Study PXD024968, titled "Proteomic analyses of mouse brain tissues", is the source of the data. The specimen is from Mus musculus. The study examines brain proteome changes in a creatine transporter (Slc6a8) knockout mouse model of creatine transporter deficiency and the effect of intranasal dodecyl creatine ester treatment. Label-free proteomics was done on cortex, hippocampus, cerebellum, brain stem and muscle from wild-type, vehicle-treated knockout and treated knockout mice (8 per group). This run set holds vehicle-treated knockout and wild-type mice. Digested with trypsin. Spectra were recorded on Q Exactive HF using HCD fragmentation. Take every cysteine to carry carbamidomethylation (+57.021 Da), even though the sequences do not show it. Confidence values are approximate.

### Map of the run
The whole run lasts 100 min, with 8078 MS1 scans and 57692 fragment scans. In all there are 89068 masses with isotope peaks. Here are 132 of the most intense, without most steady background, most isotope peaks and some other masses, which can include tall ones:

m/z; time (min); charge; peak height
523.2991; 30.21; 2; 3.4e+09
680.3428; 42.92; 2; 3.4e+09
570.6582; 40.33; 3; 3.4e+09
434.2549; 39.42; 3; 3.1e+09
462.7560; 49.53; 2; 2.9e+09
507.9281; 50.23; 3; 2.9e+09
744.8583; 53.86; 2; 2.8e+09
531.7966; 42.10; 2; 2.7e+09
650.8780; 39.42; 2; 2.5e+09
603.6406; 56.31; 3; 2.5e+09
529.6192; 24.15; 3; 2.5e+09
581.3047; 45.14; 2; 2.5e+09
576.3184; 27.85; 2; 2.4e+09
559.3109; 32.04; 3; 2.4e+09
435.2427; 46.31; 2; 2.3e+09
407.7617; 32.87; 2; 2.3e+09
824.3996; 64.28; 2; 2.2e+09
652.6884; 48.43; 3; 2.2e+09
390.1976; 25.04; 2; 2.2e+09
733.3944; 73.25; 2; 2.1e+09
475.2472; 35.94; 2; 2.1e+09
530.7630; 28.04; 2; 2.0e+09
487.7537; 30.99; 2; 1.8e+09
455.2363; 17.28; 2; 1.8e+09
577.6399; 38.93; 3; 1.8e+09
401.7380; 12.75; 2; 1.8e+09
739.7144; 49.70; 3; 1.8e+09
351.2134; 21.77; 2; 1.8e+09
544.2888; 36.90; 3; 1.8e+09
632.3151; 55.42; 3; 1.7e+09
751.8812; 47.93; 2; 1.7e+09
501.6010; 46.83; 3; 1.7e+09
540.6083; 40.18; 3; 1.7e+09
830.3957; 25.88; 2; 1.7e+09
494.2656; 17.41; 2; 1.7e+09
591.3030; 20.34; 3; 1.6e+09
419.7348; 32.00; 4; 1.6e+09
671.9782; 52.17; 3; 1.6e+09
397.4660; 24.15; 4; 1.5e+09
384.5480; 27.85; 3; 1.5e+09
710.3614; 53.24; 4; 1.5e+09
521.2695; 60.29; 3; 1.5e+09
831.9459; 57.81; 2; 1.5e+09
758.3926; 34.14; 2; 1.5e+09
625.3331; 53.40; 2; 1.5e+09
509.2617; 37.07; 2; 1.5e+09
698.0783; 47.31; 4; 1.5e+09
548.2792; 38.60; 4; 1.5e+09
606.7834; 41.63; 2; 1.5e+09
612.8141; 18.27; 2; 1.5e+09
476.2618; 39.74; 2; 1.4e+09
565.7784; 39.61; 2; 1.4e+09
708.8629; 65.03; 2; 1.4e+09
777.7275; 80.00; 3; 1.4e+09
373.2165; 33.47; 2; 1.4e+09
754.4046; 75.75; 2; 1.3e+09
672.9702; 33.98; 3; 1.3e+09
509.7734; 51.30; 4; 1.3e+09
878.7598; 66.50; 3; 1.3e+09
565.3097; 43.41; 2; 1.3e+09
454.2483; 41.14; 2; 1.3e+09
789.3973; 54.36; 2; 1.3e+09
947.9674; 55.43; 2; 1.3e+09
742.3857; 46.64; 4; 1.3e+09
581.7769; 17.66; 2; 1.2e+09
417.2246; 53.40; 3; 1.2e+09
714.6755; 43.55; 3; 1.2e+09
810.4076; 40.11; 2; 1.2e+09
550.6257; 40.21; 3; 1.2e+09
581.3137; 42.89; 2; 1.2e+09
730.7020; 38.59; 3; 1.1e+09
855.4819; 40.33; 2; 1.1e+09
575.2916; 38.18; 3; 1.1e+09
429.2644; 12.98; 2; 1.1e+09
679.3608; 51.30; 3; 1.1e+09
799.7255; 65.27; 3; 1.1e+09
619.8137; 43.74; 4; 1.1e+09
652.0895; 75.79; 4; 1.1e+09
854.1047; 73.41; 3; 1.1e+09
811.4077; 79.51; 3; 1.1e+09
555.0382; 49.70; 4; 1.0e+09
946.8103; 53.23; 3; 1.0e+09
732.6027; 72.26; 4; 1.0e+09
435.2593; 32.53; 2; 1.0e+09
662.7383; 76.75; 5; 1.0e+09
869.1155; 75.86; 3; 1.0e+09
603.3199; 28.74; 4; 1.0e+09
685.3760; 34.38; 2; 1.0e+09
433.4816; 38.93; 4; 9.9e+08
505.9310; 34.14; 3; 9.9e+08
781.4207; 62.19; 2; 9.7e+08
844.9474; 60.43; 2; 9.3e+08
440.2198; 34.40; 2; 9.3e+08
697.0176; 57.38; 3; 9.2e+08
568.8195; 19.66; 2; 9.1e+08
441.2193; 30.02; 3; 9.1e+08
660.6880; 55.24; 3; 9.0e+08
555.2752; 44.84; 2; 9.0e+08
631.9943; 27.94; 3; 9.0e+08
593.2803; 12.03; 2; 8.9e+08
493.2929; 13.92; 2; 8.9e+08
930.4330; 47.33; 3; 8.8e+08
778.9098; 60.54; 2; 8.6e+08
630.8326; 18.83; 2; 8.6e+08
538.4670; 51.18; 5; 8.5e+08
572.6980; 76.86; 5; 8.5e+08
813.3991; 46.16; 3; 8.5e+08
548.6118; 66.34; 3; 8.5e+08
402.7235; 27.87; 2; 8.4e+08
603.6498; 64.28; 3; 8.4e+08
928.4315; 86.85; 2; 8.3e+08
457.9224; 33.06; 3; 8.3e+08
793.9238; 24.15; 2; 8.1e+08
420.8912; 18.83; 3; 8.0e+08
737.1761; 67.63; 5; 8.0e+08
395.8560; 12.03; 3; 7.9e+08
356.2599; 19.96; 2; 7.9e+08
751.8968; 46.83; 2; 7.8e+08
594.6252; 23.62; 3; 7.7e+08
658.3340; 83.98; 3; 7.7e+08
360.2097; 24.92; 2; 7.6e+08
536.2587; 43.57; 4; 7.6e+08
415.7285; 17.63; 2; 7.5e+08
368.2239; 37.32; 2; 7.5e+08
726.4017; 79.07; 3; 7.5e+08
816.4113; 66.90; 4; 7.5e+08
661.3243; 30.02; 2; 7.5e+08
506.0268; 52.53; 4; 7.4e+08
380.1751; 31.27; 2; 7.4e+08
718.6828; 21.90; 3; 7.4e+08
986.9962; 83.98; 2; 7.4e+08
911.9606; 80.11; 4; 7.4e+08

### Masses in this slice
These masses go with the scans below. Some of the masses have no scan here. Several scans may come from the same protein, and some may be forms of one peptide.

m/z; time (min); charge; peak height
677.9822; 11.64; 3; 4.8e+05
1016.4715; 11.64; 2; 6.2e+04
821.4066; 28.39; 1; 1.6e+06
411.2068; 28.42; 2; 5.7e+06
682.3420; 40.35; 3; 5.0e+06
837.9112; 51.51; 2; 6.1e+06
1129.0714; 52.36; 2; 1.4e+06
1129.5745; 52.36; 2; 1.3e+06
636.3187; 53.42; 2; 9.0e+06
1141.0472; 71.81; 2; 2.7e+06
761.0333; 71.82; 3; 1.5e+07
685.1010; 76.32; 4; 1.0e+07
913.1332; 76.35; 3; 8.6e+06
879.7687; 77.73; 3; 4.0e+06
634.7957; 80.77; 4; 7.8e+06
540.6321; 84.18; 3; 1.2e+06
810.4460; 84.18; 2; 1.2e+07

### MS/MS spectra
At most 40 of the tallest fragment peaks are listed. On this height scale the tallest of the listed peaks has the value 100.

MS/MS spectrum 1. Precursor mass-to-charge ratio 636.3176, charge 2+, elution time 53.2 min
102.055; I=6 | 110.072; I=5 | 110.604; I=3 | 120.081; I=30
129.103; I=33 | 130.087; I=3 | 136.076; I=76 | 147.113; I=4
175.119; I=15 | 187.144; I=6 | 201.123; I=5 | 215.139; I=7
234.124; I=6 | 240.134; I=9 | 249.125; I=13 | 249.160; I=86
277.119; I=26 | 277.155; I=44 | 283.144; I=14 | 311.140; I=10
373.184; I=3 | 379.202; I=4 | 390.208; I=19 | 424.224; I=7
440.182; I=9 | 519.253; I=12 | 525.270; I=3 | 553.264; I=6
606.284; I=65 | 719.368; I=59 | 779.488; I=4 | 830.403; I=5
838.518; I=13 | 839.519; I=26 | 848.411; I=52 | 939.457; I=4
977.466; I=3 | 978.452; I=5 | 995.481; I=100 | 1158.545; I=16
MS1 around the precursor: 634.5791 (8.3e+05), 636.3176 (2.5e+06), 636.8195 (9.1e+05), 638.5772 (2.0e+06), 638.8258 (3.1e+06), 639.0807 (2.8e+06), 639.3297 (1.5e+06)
Putative IDs:
  IYFEISETNR, very high, 99%
From: Ryanodine receptor 1 (Ryr1, E9PZQ0)
Fragment assignments:
102.055; I=6 "Imm-E" | 110.072; I=5 "n/a" | 110.604; I=3 "n/a" | 120.081; I=30 "Imm-F"
129.103; I=33 "n/a" | 130.087; I=3 "n/a" | 136.076; I=76 "Imm-Y" | 147.113; I=4 "n/a"
175.119; I=15 "y1+" | 187.144; I=6 "n/a" | 201.123; I=5 "internal IS" | 215.139; I=7 "n/a"
234.124; I=6 "n/a" | 240.134; I=9 "n/a" | 249.125; I=13 "internal FE-CO" | 249.160; I=86 "a2+"
277.119; I=26 "internal FE" | 277.155; I=44 "b2+" | 283.144; I=14 "internal YF-CO" | 311.140; I=10 "internal YF"
373.184; I=3 "y3-NH3+" | 379.202; I=4 "n/a" | 390.208; I=19 "y3+" | 424.224; I=7 "b3+"
440.182; I=9 "internal YFE" | 519.253; I=12 "y4+" | 525.270; I=3 "a4+" | 553.264; I=6 "b4+"
606.284; I=65 "y5+" | 719.368; I=59 "y6+" | 779.488; I=4 "n/a" | 830.403; I=5 "y7-H2O+"
838.518; I=13 "n/a" | 839.519; I=26 "n/a" | 848.411; I=52 "y7+" | 939.457; I=4 "n/a"
977.466; I=3 "y8-H2O+" | 978.452; I=5 "y8-NH3+" | 995.481; I=100 "y8+" | 1158.545; I=16 "y9+"

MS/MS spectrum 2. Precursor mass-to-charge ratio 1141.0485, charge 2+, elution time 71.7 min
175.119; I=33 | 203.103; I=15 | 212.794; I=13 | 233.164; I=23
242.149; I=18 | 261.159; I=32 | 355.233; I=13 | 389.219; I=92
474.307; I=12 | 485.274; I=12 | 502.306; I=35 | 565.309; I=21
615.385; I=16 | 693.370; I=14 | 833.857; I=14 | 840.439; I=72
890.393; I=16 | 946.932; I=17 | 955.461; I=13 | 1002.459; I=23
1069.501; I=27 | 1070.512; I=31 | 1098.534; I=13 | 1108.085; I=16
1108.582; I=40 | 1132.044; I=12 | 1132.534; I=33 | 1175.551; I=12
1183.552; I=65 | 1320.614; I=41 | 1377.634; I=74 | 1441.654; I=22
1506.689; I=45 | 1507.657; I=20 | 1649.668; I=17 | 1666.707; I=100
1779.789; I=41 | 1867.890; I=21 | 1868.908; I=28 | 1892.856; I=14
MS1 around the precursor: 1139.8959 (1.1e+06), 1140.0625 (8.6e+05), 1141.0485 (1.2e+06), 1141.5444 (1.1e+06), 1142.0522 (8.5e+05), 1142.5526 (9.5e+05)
Putative IDs:
  FLQLLCEGHNNDFQNYLR, very high, 99%
From: Ryanodine receptor 1 (Ryr1, E9PZQ0)
Fragment assignments:
175.119; I=33 "y1+" | 203.103; I=15 "n/a" | 212.794; I=13 "n/a" | 233.164; I=23 "a2+"
242.149; I=18 "internal LQ" | 261.159; I=32 "b2+" | 355.233; I=13 "internal LQL" | 389.219; I=92 "b3+"
474.307; I=12 "a4+" | 485.274; I=12 "b4-NH3+" | 502.306; I=35 "b4+" | 565.309; I=21 "y4+"
615.385; I=16 "b5+" | 693.370; I=14 "y5+" | 833.857; I=14 "y13++" | 840.439; I=72 "y6+"
890.393; I=16 "y14++" | 946.932; I=17 "y15++" | 955.461; I=13 "y7+" | 1002.459; I=23 "y16-NH3++"
1069.501; I=27 "y8+" | 1070.512; I=31 "y8+ isotope" | 1098.534; I=13 "b9+" | 1108.085; I=16 "n/a"
1108.582; I=40 "n/a" | 1132.044; I=12 "prec-H2O++" | 1132.534; I=33 "prec-NH3++" | 1175.551; I=12 "n/a"
1183.552; I=65 "y9+" | 1320.614; I=41 "y10+" | 1377.634; I=74 "y11+" | 1441.654; I=22 "b12+"
1506.689; I=45 "y12+" | 1507.657; I=20 "n/a" | 1649.668; I=17 "y13-NH3+" | 1666.707; I=100 "y13+"
1779.789; I=41 "y14+" | 1867.890; I=21 "n/a" | 1868.908; I=28 "n/a" | 1892.856; I=14 "y15+"

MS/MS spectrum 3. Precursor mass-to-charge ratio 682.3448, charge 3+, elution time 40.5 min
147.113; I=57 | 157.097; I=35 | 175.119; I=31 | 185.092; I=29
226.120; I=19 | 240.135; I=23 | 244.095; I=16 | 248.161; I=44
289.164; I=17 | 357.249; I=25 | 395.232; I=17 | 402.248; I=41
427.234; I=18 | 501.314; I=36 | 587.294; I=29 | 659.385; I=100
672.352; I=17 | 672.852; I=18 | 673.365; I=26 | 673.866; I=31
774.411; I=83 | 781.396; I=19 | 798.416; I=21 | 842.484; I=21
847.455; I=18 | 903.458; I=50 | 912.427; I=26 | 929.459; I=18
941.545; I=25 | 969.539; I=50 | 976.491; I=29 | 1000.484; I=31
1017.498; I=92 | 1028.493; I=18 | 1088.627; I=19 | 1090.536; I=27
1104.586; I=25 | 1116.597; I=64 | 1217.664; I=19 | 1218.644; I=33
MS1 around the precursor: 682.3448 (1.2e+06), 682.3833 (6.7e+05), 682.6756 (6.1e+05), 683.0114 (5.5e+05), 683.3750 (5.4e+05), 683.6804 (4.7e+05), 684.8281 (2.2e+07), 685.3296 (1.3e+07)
Putative IDs:
  QNKAEGLGMVNEDGTVINR, very high, 99%
From: Ryanodine receptor 1 (Ryr1, E9PZQ0)
Fragment assignments:
147.113; I=57 "n/a" | 157.097; I=35 "n/a" | 175.119; I=31 "y1+" | 185.092; I=29 "n/a"
226.120; I=19 "n/a" | 240.135; I=23 "n/a" | 244.095; I=16 "internal NE" | 248.161; I=44 "n/a"
289.164; I=17 "y2+" | 357.249; I=25 "n/a" | 395.232; I=17 "n/a" | 402.248; I=41 "y3+"
427.234; I=18 "n/a" | 501.314; I=36 "y4+" | 587.294; I=29 "n/a" | 659.385; I=100 "y6+"
672.352; I=17 "n/a" | 672.852; I=18 "n/a" | 673.365; I=26 "n/a" | 673.866; I=31 "n/a"
774.411; I=83 "y7+" | 781.396; I=19 "b8-NH3+" | 798.416; I=21 "b8+" | 842.484; I=21 "n/a"
847.455; I=18 "n/a" | 903.458; I=50 "y8+" | 912.427; I=26 "b9-NH3+" | 929.459; I=18 "b9+"
941.545; I=25 "n/a" | 969.539; I=50 "n/a" | 976.491; I=29 "n/a" | 1000.484; I=31 "y9-NH3+"
1017.498; I=92 "y9+" | 1028.493; I=18 "n/a" | 1088.627; I=19 "n/a" | 1090.536; I=27 "n/a"
1104.586; I=25 "n/a" | 1116.597; I=64 "n/a" | 1217.664; I=19 "n/a" | 1218.644; I=33 "n/a"

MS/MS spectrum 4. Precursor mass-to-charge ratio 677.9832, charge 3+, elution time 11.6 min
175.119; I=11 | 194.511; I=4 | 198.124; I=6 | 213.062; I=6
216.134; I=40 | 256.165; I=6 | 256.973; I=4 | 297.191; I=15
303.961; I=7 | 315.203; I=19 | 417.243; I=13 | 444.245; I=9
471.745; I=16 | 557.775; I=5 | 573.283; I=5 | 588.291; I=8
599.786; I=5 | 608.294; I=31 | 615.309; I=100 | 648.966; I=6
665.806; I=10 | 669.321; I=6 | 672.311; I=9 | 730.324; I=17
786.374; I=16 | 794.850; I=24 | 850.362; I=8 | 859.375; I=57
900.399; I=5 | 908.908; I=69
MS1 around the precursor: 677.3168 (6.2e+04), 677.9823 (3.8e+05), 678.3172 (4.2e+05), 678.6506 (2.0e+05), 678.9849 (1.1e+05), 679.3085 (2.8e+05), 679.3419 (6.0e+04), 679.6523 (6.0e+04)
Putative IDs:
  SKVEEEDTGDRPGASGAGNR, very high, 99%
From: EH domain binding protein 1-like 1 (Ehbp1l1, E9QP49)
Fragment assignments:
175.119; I=11 "y1+" | 194.511; I=4 "n/a" | 198.124; I=6 "b2-H2O+" | 213.062; I=6 "n/a"
216.134; I=40 "b2+" | 256.165; I=6 "n/a" | 256.973; I=4 "n/a" | 297.191; I=15 "b3-H2O+"
303.961; I=7 "n/a" | 315.203; I=19 "b3+" | 417.243; I=13 "n/a" | 444.245; I=9 "b4+"
471.745; I=16 "y10++" | 557.775; I=5 "y12++" | 573.283; I=5 "b5+" | 588.291; I=8 "n/a"
599.786; I=5 "y13-NH3++" | 608.294; I=31 "y13++" | 615.309; I=100 "n/a" | 648.966; I=6 "y19+++"
665.806; I=10 "y14++" | 669.321; I=6 "n/a" | 672.311; I=9 "b12++" | 730.324; I=17 "y15++"
786.374; I=16 "y9+" | 794.850; I=24 "y16++" | 850.362; I=8 "y17-H2O++" | 859.375; I=57 "y17++"
900.399; I=5 "b8-H2O+" | 908.908; I=69 "y18++"

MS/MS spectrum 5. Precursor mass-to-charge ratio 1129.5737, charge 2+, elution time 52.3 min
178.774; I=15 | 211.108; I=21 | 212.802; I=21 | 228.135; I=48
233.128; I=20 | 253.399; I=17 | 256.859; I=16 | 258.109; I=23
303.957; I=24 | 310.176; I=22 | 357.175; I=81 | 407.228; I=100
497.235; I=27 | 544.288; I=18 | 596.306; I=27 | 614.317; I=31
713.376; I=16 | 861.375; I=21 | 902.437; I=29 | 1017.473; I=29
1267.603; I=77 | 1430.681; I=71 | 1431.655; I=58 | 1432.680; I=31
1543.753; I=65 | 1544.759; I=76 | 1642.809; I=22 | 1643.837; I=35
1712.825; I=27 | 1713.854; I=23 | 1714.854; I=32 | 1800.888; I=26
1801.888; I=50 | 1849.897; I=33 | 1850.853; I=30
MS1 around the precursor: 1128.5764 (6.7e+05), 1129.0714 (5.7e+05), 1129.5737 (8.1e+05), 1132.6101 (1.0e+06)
Putative IDs:
  VQEVSAVLYHLDQTEHPYK at M+2, very high, 99%
From: Ryanodine receptor 1 (Ryr1, E9PZQ0)
Fragment assignments:
178.774; I=15 "n/a" | 211.108; I=21 "b2-NH3+" | 212.802; I=21 "n/a" | 228.135; I=48 "b2+"
233.128; I=20 "n/a" | 253.399; I=17 "n/a" | 256.859; I=16 "n/a" | 258.109; I=23 "internal QE"
303.957; I=24 "n/a" | 310.176; I=22 "y2+" | 357.175; I=81 "b3+" | 407.228; I=100 "y3+"
497.235; I=27 "n/a" | 544.288; I=18 "y4+" | 596.306; I=27 "b6-H2O+" | 614.317; I=31 "b6+"
713.376; I=16 "b7+" | 861.375; I=21 "n/a" | 902.437; I=29 "y7+" | 1017.473; I=29 "y8+"
1267.603; I=77 "y10+" | 1430.681; I=71 "y11+" | 1431.655; I=58 "n/a" | 1432.680; I=31 "n/a"
1543.753; I=65 "y12+" | 1544.759; I=76 "y12+ isotope" | 1642.809; I=22 "y13+" | 1643.837; I=35 "n/a"
1712.825; I=27 "b15+" | 1713.854; I=23 "y14+" | 1714.854; I=32 "y14+ isotope" | 1800.888; I=26 "y15+"
1801.888; I=50 "y15+ isotope" | 1849.897; I=33 "b16+" | 1850.853; I=30 "n/a"

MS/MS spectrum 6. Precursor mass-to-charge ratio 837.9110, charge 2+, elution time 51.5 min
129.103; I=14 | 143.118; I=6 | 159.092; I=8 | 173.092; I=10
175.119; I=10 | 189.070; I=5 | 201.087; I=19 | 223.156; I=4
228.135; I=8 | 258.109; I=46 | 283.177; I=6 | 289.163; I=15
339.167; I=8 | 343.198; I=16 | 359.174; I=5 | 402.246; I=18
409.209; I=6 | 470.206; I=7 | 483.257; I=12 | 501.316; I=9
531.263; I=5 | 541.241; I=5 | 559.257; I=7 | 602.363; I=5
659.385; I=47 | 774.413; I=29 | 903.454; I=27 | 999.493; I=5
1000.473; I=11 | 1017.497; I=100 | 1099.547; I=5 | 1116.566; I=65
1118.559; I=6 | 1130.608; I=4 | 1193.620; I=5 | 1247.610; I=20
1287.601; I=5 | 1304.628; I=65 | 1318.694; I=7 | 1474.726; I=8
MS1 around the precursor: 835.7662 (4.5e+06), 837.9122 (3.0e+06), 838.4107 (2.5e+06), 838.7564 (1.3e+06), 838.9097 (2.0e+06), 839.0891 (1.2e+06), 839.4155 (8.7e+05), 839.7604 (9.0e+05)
Relative to scan 3, the neutral mass is about 370.21 Da lighter. Recurring here: scan 3's y1+, y2+, y3+, y4+, y6+, y7+, y8+ and y9+. Shifted by that mass: that scan's b9+ to 559.257 (b6+ here).
Putative IDs:
  AEGLGMVNEDGTVINR, very high, 99%
From: Ryanodine receptor 1 (Ryr1, E9PZQ0)
Fragment assignments:
129.103; I=14 "n/a" | 143.118; I=6 "n/a" | 159.092; I=8 "n/a" | 173.092; I=10 "a2+"
175.119; I=10 "y1+" | 189.070; I=5 "internal GM" | 201.087; I=19 "b2+" | 223.156; I=4 "n/a"
228.135; I=8 "internal IN" | 258.109; I=46 "b3+" | 283.177; I=6 "n/a" | 289.163; I=15 "y2+"
339.167; I=8 "n/a" | 343.198; I=16 "n/a" | 359.174; I=5 "internal GLGM" | 402.246; I=18 "y3+"
409.209; I=6 "n/a" | 470.206; I=7 "n/a" | 483.257; I=12 "n/a" | 501.316; I=9 "y4+"
531.263; I=5 "a6+" | 541.241; I=5 "b6-H2O+" | 559.257; I=7 "b6+" | 602.363; I=5 "y5+"
659.385; I=47 "y6+" | 774.413; I=29 "y7+" | 903.454; I=27 "y8+" | 999.493; I=5 "y9-H2O+"
1000.473; I=11 "y9-NH3+" | 1017.497; I=100 "y9+" | 1099.547; I=5 "y10-NH3+" | 1116.566; I=65 "y10+"
1118.559; I=6 "n/a" | 1130.608; I=4 "n/a" | 1193.620; I=5 "n/a" | 1247.610; I=20 "y11+"
1287.601; I=5 "y12-NH3+" | 1304.628; I=65 "y12+" | 1318.694; I=7 "n/a" | 1474.726; I=8 "y14+"

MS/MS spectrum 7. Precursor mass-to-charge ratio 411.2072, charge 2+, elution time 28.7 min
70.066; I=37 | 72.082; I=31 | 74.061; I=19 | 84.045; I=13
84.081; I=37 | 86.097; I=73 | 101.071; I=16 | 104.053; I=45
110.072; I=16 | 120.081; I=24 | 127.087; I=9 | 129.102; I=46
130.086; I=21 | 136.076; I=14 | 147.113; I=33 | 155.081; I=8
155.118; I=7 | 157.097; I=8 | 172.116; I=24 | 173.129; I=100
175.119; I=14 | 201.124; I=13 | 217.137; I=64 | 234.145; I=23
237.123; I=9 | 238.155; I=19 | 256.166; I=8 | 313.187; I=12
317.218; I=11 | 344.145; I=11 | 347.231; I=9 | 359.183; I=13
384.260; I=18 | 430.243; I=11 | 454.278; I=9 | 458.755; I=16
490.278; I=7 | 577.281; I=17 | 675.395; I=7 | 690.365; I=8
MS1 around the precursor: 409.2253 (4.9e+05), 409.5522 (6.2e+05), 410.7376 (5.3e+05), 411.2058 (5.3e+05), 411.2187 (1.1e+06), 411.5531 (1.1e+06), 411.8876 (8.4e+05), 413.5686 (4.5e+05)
Putative IDs:
  MIDDLSK, very high, 99%
From: Ryanodine receptor 1 (Ryr1, E9PZQ0)
Fragment assignments:
70.066; I=37 "n/a" | 72.082; I=31 "n/a" | 74.061; I=19 "n/a" | 84.045; I=13 "n/a"
84.081; I=37 "Imm-K-NH3" | 86.097; I=73 "Imm-L/I" | 101.071; I=16 "n/a" | 104.053; I=45 "Imm-M"
110.072; I=16 "n/a" | 120.081; I=24 "n/a" | 127.087; I=9 "n/a" | 129.102; I=46 "y1-H2O+"
130.086; I=21 "y1-NH3+" | 136.076; I=14 "n/a" | 147.113; I=33 "y1+" | 155.081; I=8 "n/a"
155.118; I=7 "n/a" | 157.097; I=8 "n/a" | 172.116; I=24 "n/a" | 173.129; I=100 "n/a"
175.119; I=14 "n/a" | 201.124; I=13 "n/a" | 217.137; I=64 "a2+" | 234.145; I=23 "y2+"
237.123; I=9 "n/a" | 238.155; I=19 "n/a" | 256.166; I=8 "n/a" | 313.187; I=12 "n/a"
317.218; I=11 "n/a" | 344.145; I=11 "internal IDD" | 347.231; I=9 "y3+" | 359.183; I=13 "n/a"
384.260; I=18 "n/a" | 430.243; I=11 "n/a" | 454.278; I=9 "n/a" | 458.755; I=16 "n/a"
490.278; I=7 "n/a" | 577.281; I=17 "y5+" | 675.395; I=7 "n/a" | 690.365; I=8 "y6+"

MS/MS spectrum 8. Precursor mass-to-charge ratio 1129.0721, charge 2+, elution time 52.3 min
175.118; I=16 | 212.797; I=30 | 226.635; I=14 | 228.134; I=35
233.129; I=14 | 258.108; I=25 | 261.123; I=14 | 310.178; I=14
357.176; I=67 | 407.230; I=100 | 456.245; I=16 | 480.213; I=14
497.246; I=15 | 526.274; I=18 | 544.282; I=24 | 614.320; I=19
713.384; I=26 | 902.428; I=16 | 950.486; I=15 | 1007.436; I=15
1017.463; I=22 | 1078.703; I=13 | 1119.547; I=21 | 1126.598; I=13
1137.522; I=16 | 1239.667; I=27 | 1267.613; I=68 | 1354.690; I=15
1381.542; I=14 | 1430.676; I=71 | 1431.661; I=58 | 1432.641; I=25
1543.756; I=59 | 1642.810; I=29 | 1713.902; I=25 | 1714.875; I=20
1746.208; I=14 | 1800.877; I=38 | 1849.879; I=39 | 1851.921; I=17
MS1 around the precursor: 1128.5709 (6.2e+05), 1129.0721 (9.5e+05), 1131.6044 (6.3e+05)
Putative IDs:
  VQEVSAVLYHLDQTEHPYK at M+1, very high, 99%
From: Ryanodine receptor 1 (Ryr1, E9PZQ0)
Fragment assignments:
175.118; I=16 "n/a" | 212.797; I=30 "n/a" | 226.635; I=14 "n/a" | 228.134; I=35 "b2+"
233.129; I=14 "internal PY-CO" | 258.108; I=25 "internal QE" | 261.123; I=14 "internal PY" | 310.178; I=14 "y2+"
357.176; I=67 "b3+" | 407.230; I=100 "y3+" | 456.245; I=16 "b4+" | 480.213; I=14 "n/a"
497.246; I=15 "n/a" | 526.274; I=18 "y4-H2O+" | 544.282; I=24 "y4+" | 614.320; I=19 "b6+"
713.384; I=26 "b7+" | 902.428; I=16 "y7+" | 950.486; I=15 "y16++" | 1007.436; I=15 "n/a"
1017.463; I=22 "y8+" | 1078.703; I=13 "n/a" | 1119.547; I=21 "prec-H2O++" | 1126.598; I=13 "b10+"
1137.522; I=16 "n/a" | 1239.667; I=27 "b11+" | 1267.613; I=68 "y10+" | 1354.690; I=15 "b12+"
1381.542; I=14 "n/a" | 1430.676; I=71 "y11+" | 1431.661; I=58 "n/a" | 1432.641; I=25 "n/a"
1543.756; I=59 "y12+" | 1642.810; I=29 "y13+" | 1713.902; I=25 "n/a" | 1714.875; I=20 "n/a"
1746.208; I=14 "n/a" | 1800.877; I=38 "y15+" | 1849.879; I=39 "b16+" | 1851.921; I=17 "n/a"

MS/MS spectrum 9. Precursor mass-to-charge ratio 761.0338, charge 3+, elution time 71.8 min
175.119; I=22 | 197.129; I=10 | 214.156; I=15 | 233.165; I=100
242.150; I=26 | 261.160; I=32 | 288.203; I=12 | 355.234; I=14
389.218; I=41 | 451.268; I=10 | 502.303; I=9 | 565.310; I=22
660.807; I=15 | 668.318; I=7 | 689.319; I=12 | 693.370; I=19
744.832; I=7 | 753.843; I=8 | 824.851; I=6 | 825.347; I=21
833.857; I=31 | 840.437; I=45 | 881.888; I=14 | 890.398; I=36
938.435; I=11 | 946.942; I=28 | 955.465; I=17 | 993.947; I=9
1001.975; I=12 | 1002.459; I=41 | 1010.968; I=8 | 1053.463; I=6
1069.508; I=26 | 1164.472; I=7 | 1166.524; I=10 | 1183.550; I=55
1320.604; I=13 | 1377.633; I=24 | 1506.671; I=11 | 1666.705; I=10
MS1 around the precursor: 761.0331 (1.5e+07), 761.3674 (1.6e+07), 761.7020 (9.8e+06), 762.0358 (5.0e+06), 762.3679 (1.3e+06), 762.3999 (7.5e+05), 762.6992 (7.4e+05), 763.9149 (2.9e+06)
Same neutral mass as scan 2, in a different charge state and at about the same time. Recurring here: scan 2's y9+, y10+, y11+, y12+, y13+, y13++, y14++ and y15++.
Putative IDs:
  FLQLLCEGHNNDFQNYLR, very high, 99%
From: Ryanodine receptor 1 (Ryr1, E9PZQ0)
Fragment assignments:
175.119; I=22 "y1+" | 197.129; I=10 "n/a" | 214.156; I=15 "internal LQ-CO" | 233.165; I=100 "a2+"
242.150; I=26 "internal LQ" | 261.160; I=32 "b2+" | 288.203; I=12 "y2+" | 355.234; I=14 "internal LQL"
389.218; I=41 "b3+" | 451.268; I=10 "y3+" | 502.303; I=9 "b4+" | 565.310; I=22 "y4+"
660.807; I=15 "y10++" | 668.318; I=7 "n/a" | 689.319; I=12 "y11++" | 693.370; I=19 "y5+"
744.832; I=7 "y12-H2O++" | 753.843; I=8 "y12++" | 824.851; I=6 "y13-H2O++" | 825.347; I=21 "y13-NH3++"
833.857; I=31 "y13++" | 840.437; I=45 "y6+" | 881.888; I=14 "y14-NH3++" | 890.398; I=36 "y14++"
938.435; I=11 "y7-NH3+" | 946.942; I=28 "y15++" | 955.465; I=17 "y7+" | 993.947; I=9 "n/a"
1001.975; I=12 "n/a" | 1002.459; I=41 "y16-NH3++" | 1010.968; I=8 "y16++" | 1053.463; I=6 "n/a"
1069.508; I=26 "y8+" | 1164.472; I=7 "n/a" | 1166.524; I=10 "y9-NH3+" | 1183.550; I=55 "y9+"
1320.604; I=13 "y10+" | 1377.633; I=24 "y11+" | 1506.671; I=11 "y12+" | 1666.705; I=10 "y13+"

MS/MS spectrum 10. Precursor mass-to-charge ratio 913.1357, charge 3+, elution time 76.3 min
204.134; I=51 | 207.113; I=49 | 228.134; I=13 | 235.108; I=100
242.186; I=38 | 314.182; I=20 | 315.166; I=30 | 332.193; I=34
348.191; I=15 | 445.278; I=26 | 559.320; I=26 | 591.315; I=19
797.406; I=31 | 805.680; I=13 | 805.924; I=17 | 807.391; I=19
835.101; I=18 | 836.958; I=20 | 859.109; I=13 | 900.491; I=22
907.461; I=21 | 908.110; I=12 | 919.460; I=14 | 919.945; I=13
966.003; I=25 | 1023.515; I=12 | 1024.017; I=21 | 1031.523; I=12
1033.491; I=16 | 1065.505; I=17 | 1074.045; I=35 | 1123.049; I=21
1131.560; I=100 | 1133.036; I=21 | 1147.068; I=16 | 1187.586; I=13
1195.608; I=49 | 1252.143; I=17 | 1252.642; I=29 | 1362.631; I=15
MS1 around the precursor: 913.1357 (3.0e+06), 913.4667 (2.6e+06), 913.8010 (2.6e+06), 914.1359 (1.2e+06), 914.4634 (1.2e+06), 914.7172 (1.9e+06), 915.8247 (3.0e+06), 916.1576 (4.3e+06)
Putative IDs:
  YALKDTDEEVREFLQNNLNLQGK, very high, 99%
From: Ryanodine receptor 1 (Ryr1, E9PZQ0)
Fragment assignments:
204.134; I=51 "y2+" | 207.113; I=49 "a2+" | 228.134; I=13 "internal NL" | 235.108; I=100 "b2+"
242.186; I=38 "internal LK" | 314.182; I=20 "y3-H2O+" | 315.166; I=30 "y3-NH3+" | 332.193; I=34 "y3+"
348.191; I=15 "b3+" | 445.278; I=26 "y4+" | 559.320; I=26 "y5+" | 591.315; I=19 "b5+"
797.406; I=31 "y20+++" | 805.680; I=13 "n/a" | 805.924; I=17 "n/a" | 807.391; I=19 "b7+"
835.101; I=18 "y21+++" | 836.958; I=20 "y14++" | 859.109; I=13 "n/a" | 900.491; I=22 "y8+"
907.461; I=21 "prec-NH3+++" | 908.110; I=12 "n/a" | 919.460; I=14 "b15++" | 919.945; I=13 "n/a"
966.003; I=25 "y16++" | 1023.515; I=12 "y17++" | 1024.017; I=21 "y17++ isotope" | 1031.523; I=12 "n/a"
1033.491; I=16 "b17++" | 1065.505; I=17 "n/a" | 1074.045; I=35 "y18++" | 1123.049; I=21 "y19-NH3++"
1131.560; I=100 "y19++" | 1133.036; I=21 "n/a" | 1147.068; I=16 "b19++" | 1187.586; I=13 "n/a"
1195.608; I=49 "y20++" | 1252.143; I=17 "y21++" | 1252.642; I=29 "y21++ isotope" | 1362.631; I=15 "n/a"

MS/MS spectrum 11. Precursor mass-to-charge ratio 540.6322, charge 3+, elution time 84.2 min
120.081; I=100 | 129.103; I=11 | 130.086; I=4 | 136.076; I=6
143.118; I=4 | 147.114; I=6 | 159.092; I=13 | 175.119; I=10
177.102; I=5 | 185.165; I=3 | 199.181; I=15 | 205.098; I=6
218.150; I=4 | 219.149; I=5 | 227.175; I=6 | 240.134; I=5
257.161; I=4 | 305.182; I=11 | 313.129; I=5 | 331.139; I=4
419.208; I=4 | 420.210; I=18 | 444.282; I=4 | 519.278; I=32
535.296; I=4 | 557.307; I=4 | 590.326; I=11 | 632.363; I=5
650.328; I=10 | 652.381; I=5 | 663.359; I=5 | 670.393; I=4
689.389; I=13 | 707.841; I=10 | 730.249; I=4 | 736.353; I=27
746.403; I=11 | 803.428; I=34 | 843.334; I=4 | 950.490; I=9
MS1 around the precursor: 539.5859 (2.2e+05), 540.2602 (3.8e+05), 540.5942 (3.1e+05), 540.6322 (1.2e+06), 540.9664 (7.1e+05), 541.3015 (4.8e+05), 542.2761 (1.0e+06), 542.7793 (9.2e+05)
Putative IDs:
  LLWGSLFGGGLVDSAK, very high, 99%
From: Ryanodine receptor 1 (Ryr1, E9PZQ0)
Fragment assignments:
120.081; I=100 "Imm-F" | 129.103; I=11 "y1-H2O+" | 130.086; I=4 "y1-NH3+" | 136.076; I=6 "n/a"
143.118; I=4 "n/a" | 147.114; I=6 "y1+" | 159.092; I=13 "Imm-W" | 175.119; I=10 "n/a"
177.102; I=5 "internal FG-CO" | 185.165; I=3 "n/a" | 199.181; I=15 "a2+" | 205.098; I=6 "internal FG"
218.150; I=4 "y2+" | 219.149; I=5 "n/a" | 227.175; I=6 "b2+" | 240.134; I=5 "n/a"
257.161; I=4 "n/a" | 305.182; I=11 "y3+" | 313.129; I=5 "internal WGS-H2O" | 331.139; I=4 "internal WGS"
419.208; I=4 "n/a" | 420.210; I=18 "y4+" | 444.282; I=4 "n/a" | 519.278; I=32 "y5+"
535.296; I=4 "n/a" | 557.307; I=4 "b5+" | 590.326; I=11 "n/a" | 632.363; I=5 "y6+"
650.328; I=10 "n/a" | 652.381; I=5 "b6-H2O+" | 663.359; I=5 "n/a" | 670.393; I=4 "b6+"
689.389; I=13 "y7+" | 707.841; I=10 "n/a" | 730.249; I=4 "n/a" | 736.353; I=27 "n/a"
746.403; I=11 "y8+" | 803.428; I=34 "y9+" | 843.334; I=4 "n/a" | 950.490; I=9 "y10+"

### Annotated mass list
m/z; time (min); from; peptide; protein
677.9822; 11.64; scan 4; SKVEEEDTGDRPGASGAGNR; Ehbp1l1
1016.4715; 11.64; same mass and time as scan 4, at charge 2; SKVEEEDTGDRPGASGAGNR; Ehbp1l1
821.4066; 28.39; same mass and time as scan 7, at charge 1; MIDDLSK; Ryr1
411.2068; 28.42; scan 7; MIDDLSK; Ryr1
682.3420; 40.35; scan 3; QNKAEGLGMVNEDGTVINR; Ryr1
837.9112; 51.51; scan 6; AEGLGMVNEDGTVINR; Ryr1
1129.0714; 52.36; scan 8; VQEVSAVLYHLDQTEHPYK at M+1; Ryr1
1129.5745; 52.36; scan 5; VQEVSAVLYHLDQTEHPYK at M+2; Ryr1
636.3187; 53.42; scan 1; IYFEISETNR; Ryr1
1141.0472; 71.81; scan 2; FLQLLCEGHNNDFQNYLR; Ryr1
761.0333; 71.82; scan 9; FLQLLCEGHNNDFQNYLR; Ryr1
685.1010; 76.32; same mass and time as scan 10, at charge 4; YALKDTDEEVREFLQNNLNLQGK; Ryr1
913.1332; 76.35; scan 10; YALKDTDEEVREFLQNNLNLQGK; Ryr1
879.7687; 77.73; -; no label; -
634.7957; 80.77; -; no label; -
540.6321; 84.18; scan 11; LLWGSLFGGGLVDSAK; Ryr1
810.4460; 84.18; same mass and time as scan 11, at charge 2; LLWGSLFGGGLVDSAK; Ryr1

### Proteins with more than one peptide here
- Scans 1, 2, 3, 5, 6, 7, 8, 9, 10 and 11: 8 peptides of Ryanodine receptor 1 (Ryr1, E9PZQ0). These scans cover residues 3541-3563, 3597-3615, 3674-3680, 3853-3871, 3890-3907, 4196-4205 and 4354-4369 of its 5035 residues.